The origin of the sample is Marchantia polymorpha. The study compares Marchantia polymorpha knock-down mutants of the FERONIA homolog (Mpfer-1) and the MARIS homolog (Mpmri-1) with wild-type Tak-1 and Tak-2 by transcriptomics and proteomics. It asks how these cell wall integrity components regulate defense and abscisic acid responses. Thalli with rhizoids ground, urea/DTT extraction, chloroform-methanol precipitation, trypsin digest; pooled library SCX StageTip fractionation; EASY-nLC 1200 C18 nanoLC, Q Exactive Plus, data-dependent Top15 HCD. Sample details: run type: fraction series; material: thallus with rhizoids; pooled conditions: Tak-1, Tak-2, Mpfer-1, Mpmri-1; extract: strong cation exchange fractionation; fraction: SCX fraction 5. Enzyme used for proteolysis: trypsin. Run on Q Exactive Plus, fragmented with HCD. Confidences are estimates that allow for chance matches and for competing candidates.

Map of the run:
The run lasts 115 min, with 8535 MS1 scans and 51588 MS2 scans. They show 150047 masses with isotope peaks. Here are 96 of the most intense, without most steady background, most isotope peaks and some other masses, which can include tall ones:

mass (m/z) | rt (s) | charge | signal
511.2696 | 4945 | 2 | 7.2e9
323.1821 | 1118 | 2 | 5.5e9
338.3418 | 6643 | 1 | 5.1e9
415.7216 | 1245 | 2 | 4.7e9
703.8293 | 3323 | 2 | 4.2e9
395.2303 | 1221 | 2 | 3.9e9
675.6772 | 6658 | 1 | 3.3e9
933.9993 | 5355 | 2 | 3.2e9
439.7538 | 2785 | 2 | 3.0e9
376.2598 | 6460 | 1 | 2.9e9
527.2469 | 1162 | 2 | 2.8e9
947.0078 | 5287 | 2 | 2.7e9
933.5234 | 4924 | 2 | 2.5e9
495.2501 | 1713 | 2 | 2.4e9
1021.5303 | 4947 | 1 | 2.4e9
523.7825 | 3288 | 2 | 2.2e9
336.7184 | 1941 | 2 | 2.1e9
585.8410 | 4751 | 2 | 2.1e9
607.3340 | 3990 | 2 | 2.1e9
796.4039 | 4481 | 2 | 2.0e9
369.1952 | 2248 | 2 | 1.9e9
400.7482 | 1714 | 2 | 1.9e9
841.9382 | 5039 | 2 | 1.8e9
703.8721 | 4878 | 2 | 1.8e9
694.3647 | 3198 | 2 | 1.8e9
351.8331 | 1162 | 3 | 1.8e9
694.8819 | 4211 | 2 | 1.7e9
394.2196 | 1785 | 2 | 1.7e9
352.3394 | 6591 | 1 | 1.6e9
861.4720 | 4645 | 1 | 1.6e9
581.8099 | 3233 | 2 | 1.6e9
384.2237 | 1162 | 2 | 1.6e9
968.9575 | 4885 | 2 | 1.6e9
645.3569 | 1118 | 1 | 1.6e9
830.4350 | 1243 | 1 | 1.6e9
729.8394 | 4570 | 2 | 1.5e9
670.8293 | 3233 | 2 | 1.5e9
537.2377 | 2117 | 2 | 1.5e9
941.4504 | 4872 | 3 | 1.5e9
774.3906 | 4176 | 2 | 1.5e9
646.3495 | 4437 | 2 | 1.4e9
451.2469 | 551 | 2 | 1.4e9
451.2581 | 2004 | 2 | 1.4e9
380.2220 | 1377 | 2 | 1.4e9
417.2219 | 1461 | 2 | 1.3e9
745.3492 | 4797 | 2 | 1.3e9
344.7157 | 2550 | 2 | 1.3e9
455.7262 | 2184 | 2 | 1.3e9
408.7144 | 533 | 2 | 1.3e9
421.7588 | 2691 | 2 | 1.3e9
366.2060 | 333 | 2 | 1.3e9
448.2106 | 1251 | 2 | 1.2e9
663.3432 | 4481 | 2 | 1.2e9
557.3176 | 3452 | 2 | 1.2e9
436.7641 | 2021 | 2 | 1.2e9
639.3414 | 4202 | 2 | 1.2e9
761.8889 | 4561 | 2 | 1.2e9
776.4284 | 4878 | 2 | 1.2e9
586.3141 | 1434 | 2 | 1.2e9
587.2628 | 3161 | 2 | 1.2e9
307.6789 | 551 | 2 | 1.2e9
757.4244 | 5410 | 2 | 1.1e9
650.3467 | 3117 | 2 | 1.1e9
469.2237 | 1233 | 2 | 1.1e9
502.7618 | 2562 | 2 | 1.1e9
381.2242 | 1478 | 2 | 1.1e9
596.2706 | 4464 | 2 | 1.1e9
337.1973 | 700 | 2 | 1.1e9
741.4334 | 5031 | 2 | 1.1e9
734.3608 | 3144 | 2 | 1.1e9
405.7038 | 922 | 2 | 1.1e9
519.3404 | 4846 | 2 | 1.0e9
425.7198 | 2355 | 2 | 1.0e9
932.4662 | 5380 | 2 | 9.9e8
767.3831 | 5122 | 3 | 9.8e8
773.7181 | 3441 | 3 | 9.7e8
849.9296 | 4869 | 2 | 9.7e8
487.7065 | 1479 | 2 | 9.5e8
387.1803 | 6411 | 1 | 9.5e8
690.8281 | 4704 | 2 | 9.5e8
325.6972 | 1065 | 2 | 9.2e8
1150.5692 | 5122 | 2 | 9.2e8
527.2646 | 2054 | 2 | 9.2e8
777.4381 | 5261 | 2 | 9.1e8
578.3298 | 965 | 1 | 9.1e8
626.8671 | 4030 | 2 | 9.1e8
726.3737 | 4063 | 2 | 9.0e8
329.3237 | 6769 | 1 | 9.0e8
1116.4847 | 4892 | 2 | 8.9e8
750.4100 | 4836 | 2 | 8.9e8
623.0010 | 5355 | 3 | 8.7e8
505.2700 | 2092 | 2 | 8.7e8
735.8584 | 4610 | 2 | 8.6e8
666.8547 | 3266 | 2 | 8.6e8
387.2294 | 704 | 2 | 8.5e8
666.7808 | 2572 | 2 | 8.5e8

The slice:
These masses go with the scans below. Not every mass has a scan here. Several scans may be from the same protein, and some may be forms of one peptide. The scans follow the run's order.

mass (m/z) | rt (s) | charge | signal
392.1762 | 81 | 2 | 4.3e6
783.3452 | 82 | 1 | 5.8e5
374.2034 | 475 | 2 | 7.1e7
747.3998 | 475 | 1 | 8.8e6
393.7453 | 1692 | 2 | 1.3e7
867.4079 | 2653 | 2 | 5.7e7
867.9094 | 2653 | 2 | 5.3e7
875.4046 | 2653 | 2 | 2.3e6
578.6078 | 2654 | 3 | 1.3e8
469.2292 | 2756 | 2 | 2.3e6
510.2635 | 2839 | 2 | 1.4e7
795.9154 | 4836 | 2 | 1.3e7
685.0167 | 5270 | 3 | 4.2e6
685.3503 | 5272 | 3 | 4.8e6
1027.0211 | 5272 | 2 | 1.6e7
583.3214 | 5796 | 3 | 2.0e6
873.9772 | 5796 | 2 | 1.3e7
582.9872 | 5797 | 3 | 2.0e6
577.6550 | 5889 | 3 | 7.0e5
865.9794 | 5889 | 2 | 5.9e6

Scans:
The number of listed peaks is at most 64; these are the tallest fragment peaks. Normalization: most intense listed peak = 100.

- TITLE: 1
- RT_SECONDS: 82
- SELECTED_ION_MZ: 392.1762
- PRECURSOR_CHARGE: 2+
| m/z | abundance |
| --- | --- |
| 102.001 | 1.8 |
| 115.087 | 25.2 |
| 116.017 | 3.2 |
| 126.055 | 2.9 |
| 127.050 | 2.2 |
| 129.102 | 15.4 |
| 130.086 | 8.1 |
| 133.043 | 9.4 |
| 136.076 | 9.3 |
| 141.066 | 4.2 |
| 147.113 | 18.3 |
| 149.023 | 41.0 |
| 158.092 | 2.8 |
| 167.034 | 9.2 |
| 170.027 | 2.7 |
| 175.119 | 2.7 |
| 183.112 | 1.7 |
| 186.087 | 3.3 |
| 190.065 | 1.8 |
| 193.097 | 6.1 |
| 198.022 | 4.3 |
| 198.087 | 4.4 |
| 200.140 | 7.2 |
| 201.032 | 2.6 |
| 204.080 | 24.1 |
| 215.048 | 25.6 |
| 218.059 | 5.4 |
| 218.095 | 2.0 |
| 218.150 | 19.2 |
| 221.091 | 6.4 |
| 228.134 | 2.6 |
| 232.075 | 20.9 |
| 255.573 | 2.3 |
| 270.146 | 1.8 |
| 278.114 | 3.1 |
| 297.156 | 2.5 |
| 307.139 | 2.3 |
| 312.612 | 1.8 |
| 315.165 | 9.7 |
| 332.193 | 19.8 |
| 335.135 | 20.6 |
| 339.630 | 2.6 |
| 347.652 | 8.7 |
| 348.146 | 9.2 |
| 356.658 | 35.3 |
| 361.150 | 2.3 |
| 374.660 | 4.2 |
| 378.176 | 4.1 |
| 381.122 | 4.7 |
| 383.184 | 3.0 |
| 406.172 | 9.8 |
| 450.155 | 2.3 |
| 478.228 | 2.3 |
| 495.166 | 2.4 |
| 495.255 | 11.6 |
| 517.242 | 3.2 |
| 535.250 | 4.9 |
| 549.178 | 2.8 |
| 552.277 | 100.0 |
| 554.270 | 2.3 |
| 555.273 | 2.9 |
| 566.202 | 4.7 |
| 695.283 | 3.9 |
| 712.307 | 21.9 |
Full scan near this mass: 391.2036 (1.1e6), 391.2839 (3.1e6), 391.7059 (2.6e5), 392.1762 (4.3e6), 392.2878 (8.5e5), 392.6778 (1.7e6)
Top candidate: AC[Carbamidomethyl]GYNAK (0.99)
From: Tr-type G domain-containing protein (Mp_1g00820, A0AAF6AK27)
Ions assigned: 147.113 = y1 | 218.150 = y2 | 332.193 = y3 | 495.255 = y4 | 552.277 = y5 | 712.307 = y6 | 356.658 = y6++ | 232.075 = b2 | 566.202 = b5 | 129.102 = y1-H2O | 130.086 = y1-NH3 | 200.140 = y2-H2O | 315.165 = y3-NH3 | 478.228 = y4-NH3 | 535.250 = y5-NH3 | 695.283 = y6-NH3 | 348.146 = y6-NH3++ | 549.178 = b5-NH3 | 204.080 = a2 | 158.092 = int. NA-CO | 186.087 = int. NA | 190.065 = int. C[Carbamidomethyl]G-CO | 193.097 = int. GY-CO | 218.059 = int. C[Carbamidomethyl]G | 221.091 = int. GY | 278.114 = int. YN | 335.135 = int. GYN | 381.122 = int. C[Carbamidomethyl]GY | 406.172 = int. GYNA | 495.166 = int. C[Carbamidomethyl]GYN | 133.043 = Imm-C(cam) | 136.076 = Imm-Y

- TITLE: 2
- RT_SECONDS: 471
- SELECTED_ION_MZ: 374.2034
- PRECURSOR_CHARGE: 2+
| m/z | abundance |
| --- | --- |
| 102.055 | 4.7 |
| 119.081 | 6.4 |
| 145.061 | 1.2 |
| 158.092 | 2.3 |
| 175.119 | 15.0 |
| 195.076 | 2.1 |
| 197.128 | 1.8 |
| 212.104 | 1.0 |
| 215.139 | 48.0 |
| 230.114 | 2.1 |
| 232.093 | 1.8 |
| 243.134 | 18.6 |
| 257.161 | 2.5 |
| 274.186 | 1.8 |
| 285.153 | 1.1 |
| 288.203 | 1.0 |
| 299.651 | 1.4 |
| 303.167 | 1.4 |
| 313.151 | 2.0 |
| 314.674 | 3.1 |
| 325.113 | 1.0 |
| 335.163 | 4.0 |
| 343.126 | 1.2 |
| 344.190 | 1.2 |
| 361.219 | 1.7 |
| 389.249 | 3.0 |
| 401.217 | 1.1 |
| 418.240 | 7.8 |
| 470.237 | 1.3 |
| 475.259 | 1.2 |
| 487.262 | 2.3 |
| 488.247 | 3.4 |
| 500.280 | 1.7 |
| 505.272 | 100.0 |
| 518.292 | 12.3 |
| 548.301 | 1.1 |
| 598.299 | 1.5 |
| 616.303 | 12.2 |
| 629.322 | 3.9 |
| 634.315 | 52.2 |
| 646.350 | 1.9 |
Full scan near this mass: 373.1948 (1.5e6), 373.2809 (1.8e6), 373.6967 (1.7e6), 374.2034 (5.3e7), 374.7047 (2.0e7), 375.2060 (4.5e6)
Top candidate: IESGSVR (0.98)
From: Tr-type G domain-containing protein (Mp_1g00820, A0AAF6AK27)
Ions assigned: 175.119 = y1 | 274.186 = y2 | 361.219 = y3 | 418.240 = y4 | 505.272 = y5 | 634.315 = y6 | 243.134 = b2 | 158.092 = y1-NH3 | 257.161 = y2-NH3 | 344.190 = y3-NH3 | 401.217 = y4-NH3 | 487.262 = y5-H2O | 488.247 = y5-NH3 | 616.303 = y6-H2O | 215.139 = a2 | 145.061 = int. SG | 232.093 = int. SGS | 102.055 = Imm-E

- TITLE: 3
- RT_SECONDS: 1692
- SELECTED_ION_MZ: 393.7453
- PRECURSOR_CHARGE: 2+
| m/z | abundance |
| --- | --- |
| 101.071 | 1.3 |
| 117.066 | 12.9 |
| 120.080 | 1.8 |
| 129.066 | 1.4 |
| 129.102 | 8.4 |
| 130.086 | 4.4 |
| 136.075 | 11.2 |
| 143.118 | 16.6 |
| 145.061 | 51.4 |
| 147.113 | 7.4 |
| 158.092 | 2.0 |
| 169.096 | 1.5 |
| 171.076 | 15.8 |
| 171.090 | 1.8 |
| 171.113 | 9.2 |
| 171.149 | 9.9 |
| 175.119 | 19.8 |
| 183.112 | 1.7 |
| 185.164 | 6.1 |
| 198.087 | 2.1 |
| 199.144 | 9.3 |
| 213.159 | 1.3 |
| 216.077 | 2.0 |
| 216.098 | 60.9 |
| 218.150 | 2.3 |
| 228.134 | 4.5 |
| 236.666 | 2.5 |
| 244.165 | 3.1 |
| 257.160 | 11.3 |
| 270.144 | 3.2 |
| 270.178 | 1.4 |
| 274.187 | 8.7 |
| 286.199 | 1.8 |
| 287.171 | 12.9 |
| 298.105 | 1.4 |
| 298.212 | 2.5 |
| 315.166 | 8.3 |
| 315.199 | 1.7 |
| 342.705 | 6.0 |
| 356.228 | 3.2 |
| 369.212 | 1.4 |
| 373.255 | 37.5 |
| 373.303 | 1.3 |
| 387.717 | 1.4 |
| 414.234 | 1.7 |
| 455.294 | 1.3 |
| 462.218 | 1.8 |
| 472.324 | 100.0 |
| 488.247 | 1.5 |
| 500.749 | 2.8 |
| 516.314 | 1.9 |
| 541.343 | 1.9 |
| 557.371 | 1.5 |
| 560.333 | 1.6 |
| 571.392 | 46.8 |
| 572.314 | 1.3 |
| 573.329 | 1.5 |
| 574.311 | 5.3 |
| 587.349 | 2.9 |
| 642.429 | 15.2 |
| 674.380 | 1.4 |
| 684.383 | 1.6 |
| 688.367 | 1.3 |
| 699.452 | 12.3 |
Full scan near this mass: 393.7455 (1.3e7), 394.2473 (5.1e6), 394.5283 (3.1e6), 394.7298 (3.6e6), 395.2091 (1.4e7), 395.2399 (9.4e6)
Top candidate: SGAVVVVR (0.99)
From: Tr-type G domain-containing protein (Mp_1g00820, A0AAF6AK27)
Ions assigned: 175.119 = y1 | 274.187 = y2 | 373.255 = y3 | 472.324 = y4 | 236.666 = y4++ | 571.392 = y5 | 286.199 = y5++ | 642.429 = y6 | 699.452 = y7 | 145.061 = b2 | 216.098 = b3 | 315.166 = b4 | 414.234 = b5 | 158.092 = y1-NH3 | 257.160 = y2-NH3 | 356.228 = y3-NH3 | 455.294 = y4-NH3 | 198.087 = b3-H2O | 117.066 = a2 | 287.171 = a4 | 101.071 = int. GA-CO | 129.066 = int. GA | 143.118 = int. AV-CO | 171.113 = int. AV | 171.149 = int. VV-CO | 199.144 = int. VV | 228.134 = int. GAV | 298.212 = int. VVV

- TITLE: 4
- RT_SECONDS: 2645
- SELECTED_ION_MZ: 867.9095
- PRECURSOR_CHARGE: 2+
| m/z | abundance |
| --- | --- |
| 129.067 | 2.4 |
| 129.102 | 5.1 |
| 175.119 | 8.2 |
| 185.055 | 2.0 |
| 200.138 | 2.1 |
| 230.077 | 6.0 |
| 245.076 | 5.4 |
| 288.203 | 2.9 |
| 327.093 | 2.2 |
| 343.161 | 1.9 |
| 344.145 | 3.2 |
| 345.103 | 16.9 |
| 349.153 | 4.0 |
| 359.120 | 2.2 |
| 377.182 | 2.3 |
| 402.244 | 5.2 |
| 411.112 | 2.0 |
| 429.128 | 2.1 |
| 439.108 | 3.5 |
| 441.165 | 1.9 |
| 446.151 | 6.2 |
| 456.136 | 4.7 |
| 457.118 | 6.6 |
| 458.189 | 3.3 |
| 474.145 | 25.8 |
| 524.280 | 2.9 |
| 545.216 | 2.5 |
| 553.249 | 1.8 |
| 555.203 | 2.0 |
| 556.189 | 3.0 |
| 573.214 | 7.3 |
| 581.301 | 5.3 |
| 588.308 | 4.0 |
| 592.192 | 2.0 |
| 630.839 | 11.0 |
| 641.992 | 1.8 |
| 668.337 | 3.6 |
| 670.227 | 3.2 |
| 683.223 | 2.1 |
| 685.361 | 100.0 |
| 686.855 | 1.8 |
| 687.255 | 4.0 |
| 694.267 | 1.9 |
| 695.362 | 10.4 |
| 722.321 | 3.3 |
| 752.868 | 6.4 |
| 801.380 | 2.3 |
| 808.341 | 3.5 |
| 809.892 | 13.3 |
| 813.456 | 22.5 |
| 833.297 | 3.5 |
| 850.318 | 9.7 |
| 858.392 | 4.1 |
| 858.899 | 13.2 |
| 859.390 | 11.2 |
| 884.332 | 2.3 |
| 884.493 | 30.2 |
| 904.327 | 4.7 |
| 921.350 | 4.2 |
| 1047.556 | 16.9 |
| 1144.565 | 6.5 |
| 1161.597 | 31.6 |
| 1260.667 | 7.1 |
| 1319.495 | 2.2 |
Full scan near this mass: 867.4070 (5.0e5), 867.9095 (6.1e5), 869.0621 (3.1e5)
Top candidate: DNDEVNYAKPGENLR via the M+1 peak (0.99)
From: Tr-type G domain-containing protein (Mp_1g00820, A0AAF6AK27)
Ions assigned: 175.119 = y1 | 288.203 = y2 | 402.244 = y3 | 588.308 = y5 | 685.361 = y6 | 813.456 = y7 | 884.493 = y8 | 1047.556 = y9 | 524.280 = y9++ | 1161.597 = y10 | 581.301 = y10++ | 1260.667 = y11 | 630.839 = y11++ | 695.362 = y12++ | 752.868 = y13++ | 809.892 = y14++ | 230.077 = b2 | 345.103 = b3 | 474.145 = b4 | 573.214 = b5 | 687.255 = b6 | 850.318 = b7 | 921.350 = b8 | 668.337 = y6-NH3 | 1144.565 = y10-NH3 | 801.380 = y14-NH3++ | 327.093 = b3-H2O | 456.136 = b4-H2O | 457.118 = b4-NH3 | 555.203 = b5-H2O | 556.189 = b5-NH3 | 670.227 = b6-NH3 | 833.297 = b7-NH3 | 904.327 = b8-NH3 | 446.151 = a4 | 545.216 = a5 | 858.899 = p-NH3++ | 200.138 = int. AK | 245.076 = int. DE | 343.161 = int. EVN | 344.145 = int. DEV | 359.120 = int. NDE | 377.182 = int. VNY | 458.189 = int. NDEV

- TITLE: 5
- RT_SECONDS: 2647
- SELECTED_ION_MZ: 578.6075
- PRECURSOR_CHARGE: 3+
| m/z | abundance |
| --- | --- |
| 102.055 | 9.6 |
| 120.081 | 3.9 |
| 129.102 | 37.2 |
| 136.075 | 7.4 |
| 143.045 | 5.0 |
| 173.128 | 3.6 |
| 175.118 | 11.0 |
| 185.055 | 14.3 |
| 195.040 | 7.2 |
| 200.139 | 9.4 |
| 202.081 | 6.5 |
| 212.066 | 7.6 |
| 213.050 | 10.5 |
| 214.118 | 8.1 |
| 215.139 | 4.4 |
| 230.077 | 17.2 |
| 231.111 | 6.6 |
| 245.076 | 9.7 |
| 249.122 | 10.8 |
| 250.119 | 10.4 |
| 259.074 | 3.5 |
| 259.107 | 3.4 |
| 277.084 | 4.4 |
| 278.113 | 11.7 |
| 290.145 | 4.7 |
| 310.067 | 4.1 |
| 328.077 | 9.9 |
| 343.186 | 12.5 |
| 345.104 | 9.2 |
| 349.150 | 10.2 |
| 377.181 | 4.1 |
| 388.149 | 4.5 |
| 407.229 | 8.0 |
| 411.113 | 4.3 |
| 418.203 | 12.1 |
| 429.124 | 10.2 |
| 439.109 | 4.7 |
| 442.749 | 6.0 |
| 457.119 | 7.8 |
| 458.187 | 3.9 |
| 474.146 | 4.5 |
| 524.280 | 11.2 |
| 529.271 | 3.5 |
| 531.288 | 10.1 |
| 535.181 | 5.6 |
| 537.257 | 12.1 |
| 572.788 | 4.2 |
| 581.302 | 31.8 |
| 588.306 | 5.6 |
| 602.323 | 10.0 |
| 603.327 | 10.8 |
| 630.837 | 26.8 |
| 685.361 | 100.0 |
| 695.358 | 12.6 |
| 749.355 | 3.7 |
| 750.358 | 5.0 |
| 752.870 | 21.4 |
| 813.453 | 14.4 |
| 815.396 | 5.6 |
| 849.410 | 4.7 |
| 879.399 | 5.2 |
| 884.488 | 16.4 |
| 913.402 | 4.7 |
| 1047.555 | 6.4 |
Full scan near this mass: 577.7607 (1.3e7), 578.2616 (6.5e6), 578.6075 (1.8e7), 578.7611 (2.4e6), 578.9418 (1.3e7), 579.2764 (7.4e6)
Top candidate: DNDEVNYAKPGENLR (0.99)
From: Tr-type G domain-containing protein (Mp_1g00820, A0AAF6AK27)
Ions assigned: 175.118 = y1 | 531.288 = y4 | 588.306 = y5 | 685.361 = y6 | 343.186 = y6++ | 813.453 = y7 | 407.229 = y7++ | 884.488 = y8 | 442.749 = y8++ | 1047.555 = y9 | 524.280 = y9++ | 581.302 = y10++ | 630.837 = y11++ | 695.358 = y12++ | 752.870 = y13++ | 230.077 = b2 | 345.104 = b3 | 474.146 = b4 | 572.788 = y10-NH3++ | 212.066 = b2-H2O | 213.050 = b2-NH3 | 328.077 = b3-NH3 | 457.119 = b4-NH3 | 202.081 = a2 | 200.139 = int. AK | 214.118 = int. VN | 245.076 = int. DE | 250.119 = int. NY-CO | 278.113 = int. NY | 349.150 = int. NYA | 377.181 = int. VNY | 458.187 = int. NDEV | 102.055 = Imm-E | 136.075 = Imm-Y

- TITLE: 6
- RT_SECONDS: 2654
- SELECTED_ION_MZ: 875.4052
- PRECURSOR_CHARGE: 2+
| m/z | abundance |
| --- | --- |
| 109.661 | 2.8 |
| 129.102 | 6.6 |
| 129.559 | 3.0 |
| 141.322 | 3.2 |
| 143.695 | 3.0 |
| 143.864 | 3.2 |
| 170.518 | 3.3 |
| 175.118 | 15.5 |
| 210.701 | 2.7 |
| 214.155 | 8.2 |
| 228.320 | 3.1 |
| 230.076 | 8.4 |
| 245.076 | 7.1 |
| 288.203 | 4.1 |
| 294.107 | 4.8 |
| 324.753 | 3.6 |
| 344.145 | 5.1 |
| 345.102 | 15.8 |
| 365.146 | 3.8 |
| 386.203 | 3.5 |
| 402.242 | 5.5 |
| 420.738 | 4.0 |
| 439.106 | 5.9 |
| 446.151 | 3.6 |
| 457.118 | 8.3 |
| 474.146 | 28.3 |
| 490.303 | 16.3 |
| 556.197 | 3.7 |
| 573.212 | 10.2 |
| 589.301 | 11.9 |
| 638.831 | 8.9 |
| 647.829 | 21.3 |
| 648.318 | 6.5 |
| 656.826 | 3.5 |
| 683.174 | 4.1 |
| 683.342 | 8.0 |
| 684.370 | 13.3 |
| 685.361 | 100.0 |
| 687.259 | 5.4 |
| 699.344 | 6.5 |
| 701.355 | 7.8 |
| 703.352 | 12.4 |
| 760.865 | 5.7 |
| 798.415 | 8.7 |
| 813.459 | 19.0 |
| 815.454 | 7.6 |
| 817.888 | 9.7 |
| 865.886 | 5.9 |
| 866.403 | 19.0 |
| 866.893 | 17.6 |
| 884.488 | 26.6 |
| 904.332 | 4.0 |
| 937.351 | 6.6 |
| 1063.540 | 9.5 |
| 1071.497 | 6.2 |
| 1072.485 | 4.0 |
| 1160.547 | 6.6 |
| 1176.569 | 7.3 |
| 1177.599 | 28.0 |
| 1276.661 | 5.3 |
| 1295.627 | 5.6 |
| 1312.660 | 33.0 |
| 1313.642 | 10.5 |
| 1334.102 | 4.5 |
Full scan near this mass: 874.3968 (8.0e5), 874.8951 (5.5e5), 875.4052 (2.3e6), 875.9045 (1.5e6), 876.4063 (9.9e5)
Top candidate: no confident match

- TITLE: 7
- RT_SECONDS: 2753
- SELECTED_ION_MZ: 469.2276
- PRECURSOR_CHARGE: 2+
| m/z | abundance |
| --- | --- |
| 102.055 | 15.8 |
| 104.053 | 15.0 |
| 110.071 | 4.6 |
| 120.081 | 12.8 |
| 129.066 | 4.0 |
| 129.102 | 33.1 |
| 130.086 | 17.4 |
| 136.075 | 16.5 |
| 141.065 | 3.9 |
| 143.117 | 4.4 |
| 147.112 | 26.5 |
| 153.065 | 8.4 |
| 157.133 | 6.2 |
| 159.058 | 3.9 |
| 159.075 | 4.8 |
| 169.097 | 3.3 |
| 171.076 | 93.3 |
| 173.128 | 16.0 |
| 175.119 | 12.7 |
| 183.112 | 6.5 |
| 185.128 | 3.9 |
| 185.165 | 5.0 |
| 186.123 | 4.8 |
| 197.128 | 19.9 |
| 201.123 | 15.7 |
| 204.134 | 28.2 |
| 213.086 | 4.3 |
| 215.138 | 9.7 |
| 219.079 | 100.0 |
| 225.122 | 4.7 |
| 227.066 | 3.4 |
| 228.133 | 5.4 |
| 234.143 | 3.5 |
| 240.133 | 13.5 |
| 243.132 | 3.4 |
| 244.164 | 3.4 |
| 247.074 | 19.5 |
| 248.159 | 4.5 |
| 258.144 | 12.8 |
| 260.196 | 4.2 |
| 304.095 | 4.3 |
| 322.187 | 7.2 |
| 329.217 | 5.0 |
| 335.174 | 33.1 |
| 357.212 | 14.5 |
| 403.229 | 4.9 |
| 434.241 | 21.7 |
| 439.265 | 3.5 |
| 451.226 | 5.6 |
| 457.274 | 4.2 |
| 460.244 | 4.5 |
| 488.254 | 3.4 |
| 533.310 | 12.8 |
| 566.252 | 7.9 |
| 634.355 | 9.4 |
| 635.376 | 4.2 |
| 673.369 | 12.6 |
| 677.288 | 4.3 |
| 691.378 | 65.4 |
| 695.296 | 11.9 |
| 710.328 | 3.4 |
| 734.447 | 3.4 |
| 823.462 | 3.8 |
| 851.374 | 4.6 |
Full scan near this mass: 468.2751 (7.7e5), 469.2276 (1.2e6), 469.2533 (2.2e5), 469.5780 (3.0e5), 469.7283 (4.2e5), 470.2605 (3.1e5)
Top candidate: DMGTVVMGK (0.99)
From: Tr-type G domain-containing protein (Mp_1g00820, A0AAF6AK27)
Ions assigned: 147.112 = y1 | 204.134 = y2 | 335.174 = y3 | 434.241 = y4 | 533.310 = y5 | 634.355 = y6 | 691.378 = y7 | 247.074 = b2 | 304.095 = b3 | 129.102 = y1-H2O | 130.086 = y1-NH3 | 186.123 = y2-H2O | 673.369 = y7-H2O | 219.079 = a2 | 141.065 = int. GT-H2O | 159.075 = int. GT | 173.128 = int. TV-CO | 183.112 = int. TV-H2O | 201.123 = int. TV | 240.133 = int. GTV-H2O | 258.144 = int. GTV | 357.212 = int. GTVV | 104.053 = Imm-M

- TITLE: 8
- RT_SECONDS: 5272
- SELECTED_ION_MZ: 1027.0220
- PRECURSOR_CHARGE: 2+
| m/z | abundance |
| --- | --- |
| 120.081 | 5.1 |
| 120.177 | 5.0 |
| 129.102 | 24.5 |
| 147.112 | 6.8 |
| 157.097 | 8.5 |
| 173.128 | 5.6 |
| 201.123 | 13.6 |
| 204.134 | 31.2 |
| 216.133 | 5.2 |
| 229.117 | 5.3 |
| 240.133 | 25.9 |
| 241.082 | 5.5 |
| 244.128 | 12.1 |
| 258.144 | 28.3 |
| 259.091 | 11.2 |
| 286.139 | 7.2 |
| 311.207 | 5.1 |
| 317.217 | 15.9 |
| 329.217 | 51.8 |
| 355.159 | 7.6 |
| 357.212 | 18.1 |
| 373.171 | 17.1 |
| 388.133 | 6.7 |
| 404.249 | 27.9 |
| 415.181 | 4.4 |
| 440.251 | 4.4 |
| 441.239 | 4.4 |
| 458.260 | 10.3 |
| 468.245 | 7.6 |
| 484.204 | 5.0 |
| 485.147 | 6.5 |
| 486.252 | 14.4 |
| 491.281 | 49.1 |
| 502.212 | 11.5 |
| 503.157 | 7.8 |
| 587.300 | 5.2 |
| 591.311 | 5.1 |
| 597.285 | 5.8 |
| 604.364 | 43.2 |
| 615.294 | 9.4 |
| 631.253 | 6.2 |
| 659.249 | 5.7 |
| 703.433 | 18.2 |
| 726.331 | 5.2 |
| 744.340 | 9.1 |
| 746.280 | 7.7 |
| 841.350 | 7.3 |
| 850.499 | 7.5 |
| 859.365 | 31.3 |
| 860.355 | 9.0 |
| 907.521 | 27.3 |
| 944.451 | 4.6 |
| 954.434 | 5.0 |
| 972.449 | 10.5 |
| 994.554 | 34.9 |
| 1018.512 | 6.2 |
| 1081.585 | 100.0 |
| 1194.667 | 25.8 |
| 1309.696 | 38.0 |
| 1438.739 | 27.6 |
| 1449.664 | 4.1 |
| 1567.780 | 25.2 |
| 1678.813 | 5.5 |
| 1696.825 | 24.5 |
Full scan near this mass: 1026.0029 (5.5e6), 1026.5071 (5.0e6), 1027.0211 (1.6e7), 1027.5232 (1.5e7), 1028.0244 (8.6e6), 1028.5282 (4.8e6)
Top candidate: LSGVEEEDISSGFVLSSLGK (0.99)
From: Tr-type G domain-containing protein (Mp_1g00820, A0AAF6AK27)
Ions assigned: 147.112 = y1 | 204.134 = y2 | 317.217 = y3 | 404.249 = y4 | 491.281 = y5 | 604.364 = y6 | 703.433 = y7 | 850.499 = y8 | 907.521 = y9 | 994.554 = y10 | 1081.585 = y11 | 1194.667 = y12 | 1309.696 = y13 | 1438.739 = y14 | 1567.780 = y15 | 1696.825 = y16 | 201.123 = b2 | 258.144 = b3 | 357.212 = b4 | 486.252 = b5 | 615.294 = b6 | 744.340 = b7 | 859.365 = b8 | 972.449 = b9 | 1449.664 = b14 | 129.102 = y1-H2O | 1678.813 = y16-H2O | 240.133 = b3-H2O | 468.245 = b5-H2O | 597.285 = b6-H2O | 726.331 = b7-H2O | 841.350 = b8-H2O | 954.434 = b9-H2O | 173.128 = a2 | 329.217 = a4 | 458.260 = a5 | 587.300 = a6 | 944.451 = a9 | 1018.512 = p-NH3++ | 157.097 = int. GV | 229.117 = int. VE | 241.082 = int. EE-H2O | 244.128 = int. SGV | 259.091 = int. EE | 286.139 = int. GVE | 373.171 = int. SGVE | 388.133 = int. EEE | 415.181 = int. GVEE | 503.157 = int. EEED | 120.081 = Imm-F

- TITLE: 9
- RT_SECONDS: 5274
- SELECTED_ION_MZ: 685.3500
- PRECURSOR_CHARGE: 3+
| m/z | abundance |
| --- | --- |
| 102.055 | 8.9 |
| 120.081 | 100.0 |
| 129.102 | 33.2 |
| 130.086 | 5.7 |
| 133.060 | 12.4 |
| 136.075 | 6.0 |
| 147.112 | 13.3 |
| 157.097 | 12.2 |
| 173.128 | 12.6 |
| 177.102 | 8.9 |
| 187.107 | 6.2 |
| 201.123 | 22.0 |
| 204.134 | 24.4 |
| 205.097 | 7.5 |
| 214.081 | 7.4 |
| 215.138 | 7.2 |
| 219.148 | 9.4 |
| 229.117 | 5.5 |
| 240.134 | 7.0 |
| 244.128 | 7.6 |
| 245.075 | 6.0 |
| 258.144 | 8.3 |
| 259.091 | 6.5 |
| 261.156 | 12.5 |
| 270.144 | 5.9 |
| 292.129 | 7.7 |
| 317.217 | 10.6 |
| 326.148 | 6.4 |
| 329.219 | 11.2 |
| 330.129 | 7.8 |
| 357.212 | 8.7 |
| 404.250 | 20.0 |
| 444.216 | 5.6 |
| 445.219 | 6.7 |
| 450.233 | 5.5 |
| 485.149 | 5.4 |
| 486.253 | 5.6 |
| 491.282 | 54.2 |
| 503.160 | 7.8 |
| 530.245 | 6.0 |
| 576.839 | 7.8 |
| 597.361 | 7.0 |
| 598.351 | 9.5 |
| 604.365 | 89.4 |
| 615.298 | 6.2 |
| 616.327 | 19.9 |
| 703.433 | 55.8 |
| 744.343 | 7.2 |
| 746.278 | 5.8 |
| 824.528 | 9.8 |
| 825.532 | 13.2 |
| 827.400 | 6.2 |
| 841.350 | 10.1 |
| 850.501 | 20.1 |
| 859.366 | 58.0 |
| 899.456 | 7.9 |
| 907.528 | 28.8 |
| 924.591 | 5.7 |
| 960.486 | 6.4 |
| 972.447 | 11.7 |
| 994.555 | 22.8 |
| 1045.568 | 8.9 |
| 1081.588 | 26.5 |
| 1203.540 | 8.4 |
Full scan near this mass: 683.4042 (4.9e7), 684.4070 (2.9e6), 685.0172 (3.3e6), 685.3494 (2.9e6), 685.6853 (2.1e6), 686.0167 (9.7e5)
Top candidate: LSGVEEEDISSGFVLSSLGK via the M+1 peak (0.99)
From: Tr-type G domain-containing protein (Mp_1g00820, A0AAF6AK27)
Ions assigned: 147.112 = y1 | 204.134 = y2 | 317.217 = y3 | 404.250 = y4 | 491.282 = y5 | 604.365 = y6 | 703.433 = y7 | 850.501 = y8 | 907.528 = y9 | 994.555 = y10 | 1081.588 = y11 | 201.123 = b2 | 258.144 = b3 | 357.212 = b4 | 486.253 = b5 | 615.298 = b6 | 744.343 = b7 | 859.366 = b8 | 972.447 = b9 | 1203.540 = b12 | 129.102 = y1-H2O | 130.086 = y1-NH3 | 187.107 = y2-NH3 | 240.134 = b3-H2O | 841.350 = b8-H2O | 173.128 = a2 | 329.219 = a4 | 157.097 = int. GV | 177.102 = int. GF-CO | 205.097 = int. GF | 229.117 = int. VE | 244.128 = int. SGV | 245.075 = int. ED | 259.091 = int. EE | 292.129 = int. SGF | 503.160 = int. EEED | 102.055 = Imm-E | 120.081 = Imm-F

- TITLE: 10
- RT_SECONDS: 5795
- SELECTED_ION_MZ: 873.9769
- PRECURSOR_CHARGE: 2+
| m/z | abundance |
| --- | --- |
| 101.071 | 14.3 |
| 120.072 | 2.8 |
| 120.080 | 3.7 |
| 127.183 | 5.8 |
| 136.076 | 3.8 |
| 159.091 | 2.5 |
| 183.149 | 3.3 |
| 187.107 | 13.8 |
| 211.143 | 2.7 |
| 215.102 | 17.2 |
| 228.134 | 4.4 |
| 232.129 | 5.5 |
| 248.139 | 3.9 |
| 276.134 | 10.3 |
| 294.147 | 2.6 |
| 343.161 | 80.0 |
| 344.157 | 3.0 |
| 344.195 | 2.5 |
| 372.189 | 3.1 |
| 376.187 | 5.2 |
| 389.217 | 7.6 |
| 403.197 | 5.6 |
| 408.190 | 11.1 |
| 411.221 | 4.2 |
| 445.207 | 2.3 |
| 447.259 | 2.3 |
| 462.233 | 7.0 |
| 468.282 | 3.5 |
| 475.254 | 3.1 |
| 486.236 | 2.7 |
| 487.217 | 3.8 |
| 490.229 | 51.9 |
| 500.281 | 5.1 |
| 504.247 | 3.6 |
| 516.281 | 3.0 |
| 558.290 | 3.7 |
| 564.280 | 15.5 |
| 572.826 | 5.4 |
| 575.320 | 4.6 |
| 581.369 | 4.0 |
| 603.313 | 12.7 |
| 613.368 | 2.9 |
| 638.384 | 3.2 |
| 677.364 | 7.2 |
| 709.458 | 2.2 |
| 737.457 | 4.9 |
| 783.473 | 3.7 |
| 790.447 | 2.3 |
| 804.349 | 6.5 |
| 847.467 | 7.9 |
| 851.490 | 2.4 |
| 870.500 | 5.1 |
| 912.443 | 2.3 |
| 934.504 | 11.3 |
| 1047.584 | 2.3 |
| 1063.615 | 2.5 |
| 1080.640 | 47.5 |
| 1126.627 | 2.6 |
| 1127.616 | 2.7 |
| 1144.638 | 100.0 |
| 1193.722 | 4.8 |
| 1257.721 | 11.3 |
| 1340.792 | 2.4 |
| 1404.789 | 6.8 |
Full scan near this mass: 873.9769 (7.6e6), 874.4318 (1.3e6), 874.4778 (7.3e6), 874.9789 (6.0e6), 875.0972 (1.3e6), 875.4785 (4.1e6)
Top candidate: DVQFLPISGLLGVNM[Oxidation]K (0.99)
From: Tr-type G domain-containing protein (Mp_1g00820, A0AAF6AK27)
Ions assigned: 294.147 = y2 | 408.190 = y3 | 564.280 = y5 | 677.364 = y6 | 790.447 = y7 | 847.467 = y8 | 934.504 = y9 | 1047.584 = y10 | 1144.638 = y11 | 572.826 = y11++ | 1257.721 = y12 | 1404.789 = y13 | 215.102 = b2 | 343.161 = b3 | 490.229 = b4 | 603.313 = b5 | 344.195 = y3-CH4SO | 500.281 = y5-CH4SO | 613.368 = y6-CH4SO | 783.473 = y8-CH4SO | 870.500 = y9-CH4SO | 1080.640 = y11-CH4SO | 1126.627 = y11-H2O | 1127.616 = y11-NH3 | 1193.722 = y12-CH4SO | 1340.792 = y13-CH4SO | 187.107 = a2 | 462.233 = a4 | 575.320 = a5 | 183.149 = int. LP-CO | 211.143 = int. LP | 228.134 = int. VQ | 248.139 = int. QF-CO | 276.134 = int. QF | 389.217 = int. QFL | 468.282 = int. PISGL | 581.369 = int. PISGLL | 101.071 = Imm-Q | 120.080 = Imm-F

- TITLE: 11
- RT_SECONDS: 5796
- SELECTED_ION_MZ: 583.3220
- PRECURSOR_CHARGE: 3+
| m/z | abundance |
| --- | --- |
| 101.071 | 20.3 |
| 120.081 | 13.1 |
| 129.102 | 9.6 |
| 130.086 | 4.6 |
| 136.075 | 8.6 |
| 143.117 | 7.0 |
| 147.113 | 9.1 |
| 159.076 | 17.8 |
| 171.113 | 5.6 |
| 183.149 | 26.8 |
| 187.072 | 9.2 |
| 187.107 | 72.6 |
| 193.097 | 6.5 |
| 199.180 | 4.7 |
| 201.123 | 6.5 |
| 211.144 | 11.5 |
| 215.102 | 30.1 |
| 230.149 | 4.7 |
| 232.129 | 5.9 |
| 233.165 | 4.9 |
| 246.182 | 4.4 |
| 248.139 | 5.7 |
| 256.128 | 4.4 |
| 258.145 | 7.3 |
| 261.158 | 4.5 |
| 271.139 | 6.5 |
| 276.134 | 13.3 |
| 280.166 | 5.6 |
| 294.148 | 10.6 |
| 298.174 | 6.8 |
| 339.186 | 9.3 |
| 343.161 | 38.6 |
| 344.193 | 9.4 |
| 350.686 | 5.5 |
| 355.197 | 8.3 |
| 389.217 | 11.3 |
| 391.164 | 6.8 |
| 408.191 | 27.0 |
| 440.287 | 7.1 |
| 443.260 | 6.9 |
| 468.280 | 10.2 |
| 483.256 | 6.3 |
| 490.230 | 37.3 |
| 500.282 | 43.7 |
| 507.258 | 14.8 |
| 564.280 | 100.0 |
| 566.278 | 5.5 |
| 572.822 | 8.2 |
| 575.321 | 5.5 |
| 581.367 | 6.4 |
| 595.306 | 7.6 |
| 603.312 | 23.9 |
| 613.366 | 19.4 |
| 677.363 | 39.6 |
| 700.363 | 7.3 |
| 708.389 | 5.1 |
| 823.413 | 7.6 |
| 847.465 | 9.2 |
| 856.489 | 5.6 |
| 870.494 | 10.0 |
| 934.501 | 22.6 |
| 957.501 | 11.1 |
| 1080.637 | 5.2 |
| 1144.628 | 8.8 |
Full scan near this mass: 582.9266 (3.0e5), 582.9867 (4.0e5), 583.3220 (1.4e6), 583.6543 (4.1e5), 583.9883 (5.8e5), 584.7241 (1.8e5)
Top candidate: DVQFLPISGLLGVNM[Oxidation]K via the M+1 peak (0.99)
From: Tr-type G domain-containing protein (Mp_1g00820, A0AAF6AK27)
Ions assigned: 147.113 = y1 | 294.148 = y2 | 408.191 = y3 | 507.258 = y4 | 564.280 = y5 | 677.363 = y6 | 339.186 = y6++ | 847.465 = y8 | 934.501 = y9 | 1144.628 = y11 | 572.822 = y11++ | 215.102 = b2 | 343.161 = b3 | 490.230 = b4 | 603.312 = b5 | 700.363 = b6 | 957.501 = b9 | 129.102 = y1-H2O | 130.086 = y1-NH3 | 230.149 = y2-CH4SO | 344.193 = y3-CH4SO | 391.164 = y3-NH3 | 443.260 = y4-CH4SO | 500.282 = y5-CH4SO | 613.366 = y6-CH4SO | 1080.637 = y11-CH4SO | 187.107 = a2 | 575.321 = a5 | 143.117 = int. GL-CO | 171.113 = int. GL | 183.149 = int. LP-CO | 201.123 = int. IS | 211.144 = int. LP | 233.165 = int. FL-CO | 248.139 = int. QF-CO | 258.145 = int. ISG | 261.158 = int. FL | 271.139 = int. GVN | 276.134 = int. QF | 280.166 = int. PIS-H2O | 298.174 = int. PIS | 355.197 = int. PISG | 389.217 = int. QFL | 468.280 = int. PISGL | 581.367 = int. PISGLL | 101.071 = Imm-Q | 120.081 = Imm-F

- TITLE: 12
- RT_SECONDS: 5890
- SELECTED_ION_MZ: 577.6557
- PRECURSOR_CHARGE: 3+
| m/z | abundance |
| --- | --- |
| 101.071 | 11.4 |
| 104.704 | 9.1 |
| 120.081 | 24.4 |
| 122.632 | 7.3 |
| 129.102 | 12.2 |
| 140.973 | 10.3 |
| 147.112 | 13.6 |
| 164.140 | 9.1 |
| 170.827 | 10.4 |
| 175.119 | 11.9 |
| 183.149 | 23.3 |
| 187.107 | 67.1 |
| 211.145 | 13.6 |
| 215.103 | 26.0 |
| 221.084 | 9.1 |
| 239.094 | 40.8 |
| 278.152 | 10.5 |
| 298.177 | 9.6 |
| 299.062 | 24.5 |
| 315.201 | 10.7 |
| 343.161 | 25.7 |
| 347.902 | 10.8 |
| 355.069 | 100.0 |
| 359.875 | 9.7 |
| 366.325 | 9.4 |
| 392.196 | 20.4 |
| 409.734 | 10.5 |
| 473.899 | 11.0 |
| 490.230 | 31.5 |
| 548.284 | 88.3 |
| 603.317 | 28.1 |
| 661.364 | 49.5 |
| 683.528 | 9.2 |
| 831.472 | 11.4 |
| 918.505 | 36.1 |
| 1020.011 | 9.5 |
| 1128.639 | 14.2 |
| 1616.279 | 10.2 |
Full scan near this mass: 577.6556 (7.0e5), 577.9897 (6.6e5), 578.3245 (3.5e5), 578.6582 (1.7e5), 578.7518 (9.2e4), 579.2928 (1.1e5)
Against scan 10, the neutral mass is about 15.99 Da lighter. Shared peaks include that scan's b2, b3, b4 and b5. Moved by the same mass: that scan's y2 to 278.152, y3 to 392.196, y5 to 548.284, y6 to 661.364, y8 to 831.472.
Top candidate: DVQFLPISGLLGVNMK (0.99)
From: Tr-type G domain-containing protein (Mp_1g00820, A0AAF6AK27)
Ions assigned: 147.112 = y1 | 278.152 = y2 | 392.196 = y3 | 548.284 = y5 | 661.364 = y6 | 831.472 = y8 | 918.505 = y9 | 1128.639 = y11 | 215.103 = b2 | 343.161 = b3 | 490.230 = b4 | 603.317 = b5 | 129.102 = y1-H2O | 187.107 = a2 | 183.149 = int. LP-CO | 211.145 = int. LP | 298.177 = int. PIS | 101.071 = Imm-Q | 120.081 = Imm-F

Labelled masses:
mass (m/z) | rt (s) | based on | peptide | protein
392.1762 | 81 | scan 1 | AC[Carbamidomethyl]GYNAK | Tr-type G domain-containing protein (A0AAF6AK27)
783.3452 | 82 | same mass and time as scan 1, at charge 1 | AC[Carbamidomethyl]GYNAK | Tr-type G domain-containing protein (A0AAF6AK27)
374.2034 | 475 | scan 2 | IESGSVR | Tr-type G domain-containing protein (A0AAF6AK27)
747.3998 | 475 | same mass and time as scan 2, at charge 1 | IESGSVR | Tr-type G domain-containing protein (A0AAF6AK27)
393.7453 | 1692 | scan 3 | SGAVVVVR | Tr-type G domain-containing protein (A0AAF6AK27)
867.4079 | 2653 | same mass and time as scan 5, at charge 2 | DNDEVNYAKPGENLR | Tr-type G domain-containing protein (A0AAF6AK27)
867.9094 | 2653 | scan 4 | DNDEVNYAKPGENLR via the M+1 peak | Tr-type G domain-containing protein (A0AAF6AK27)
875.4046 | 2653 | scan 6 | unknown | -
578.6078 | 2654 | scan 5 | DNDEVNYAKPGENLR | Tr-type G domain-containing protein (A0AAF6AK27)
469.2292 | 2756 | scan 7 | DMGTVVMGK | Tr-type G domain-containing protein (A0AAF6AK27)
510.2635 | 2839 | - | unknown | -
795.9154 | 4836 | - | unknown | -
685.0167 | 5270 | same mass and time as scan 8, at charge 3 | LSGVEEEDISSGFVLSSLGK | Tr-type G domain-containing protein (A0AAF6AK27)
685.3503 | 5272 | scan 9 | LSGVEEEDISSGFVLSSLGK via the M+1 peak | Tr-type G domain-containing protein (A0AAF6AK27)
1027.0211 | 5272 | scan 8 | LSGVEEEDISSGFVLSSLGK | Tr-type G domain-containing protein (A0AAF6AK27)
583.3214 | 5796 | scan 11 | DVQFLPISGLLGVNM[Oxidation]K via the M+1 peak | Tr-type G domain-containing protein (A0AAF6AK27)
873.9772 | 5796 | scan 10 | DVQFLPISGLLGVNM[Oxidation]K | Tr-type G domain-containing protein (A0AAF6AK27)
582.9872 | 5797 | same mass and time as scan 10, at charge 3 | DVQFLPISGLLGVNM[Oxidation]K | Tr-type G domain-containing protein (A0AAF6AK27)
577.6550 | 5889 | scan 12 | DVQFLPISGLLGVNMK | Tr-type G domain-containing protein (A0AAF6AK27)
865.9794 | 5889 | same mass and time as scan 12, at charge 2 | DVQFLPISGLLGVNMK | Tr-type G domain-containing protein (A0AAF6AK27)

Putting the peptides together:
- Scans 1, 2, 3, 4, 5, 7, 8, 9, 10, 11 and 12: 7 peptides of Tr-type G domain-containing protein (Mp_1g00820, A0AAF6AK27). These scans cover residues 366-372, 374-389, 433-448, 470-484, 487-506 and 573-580 of its 624 residues.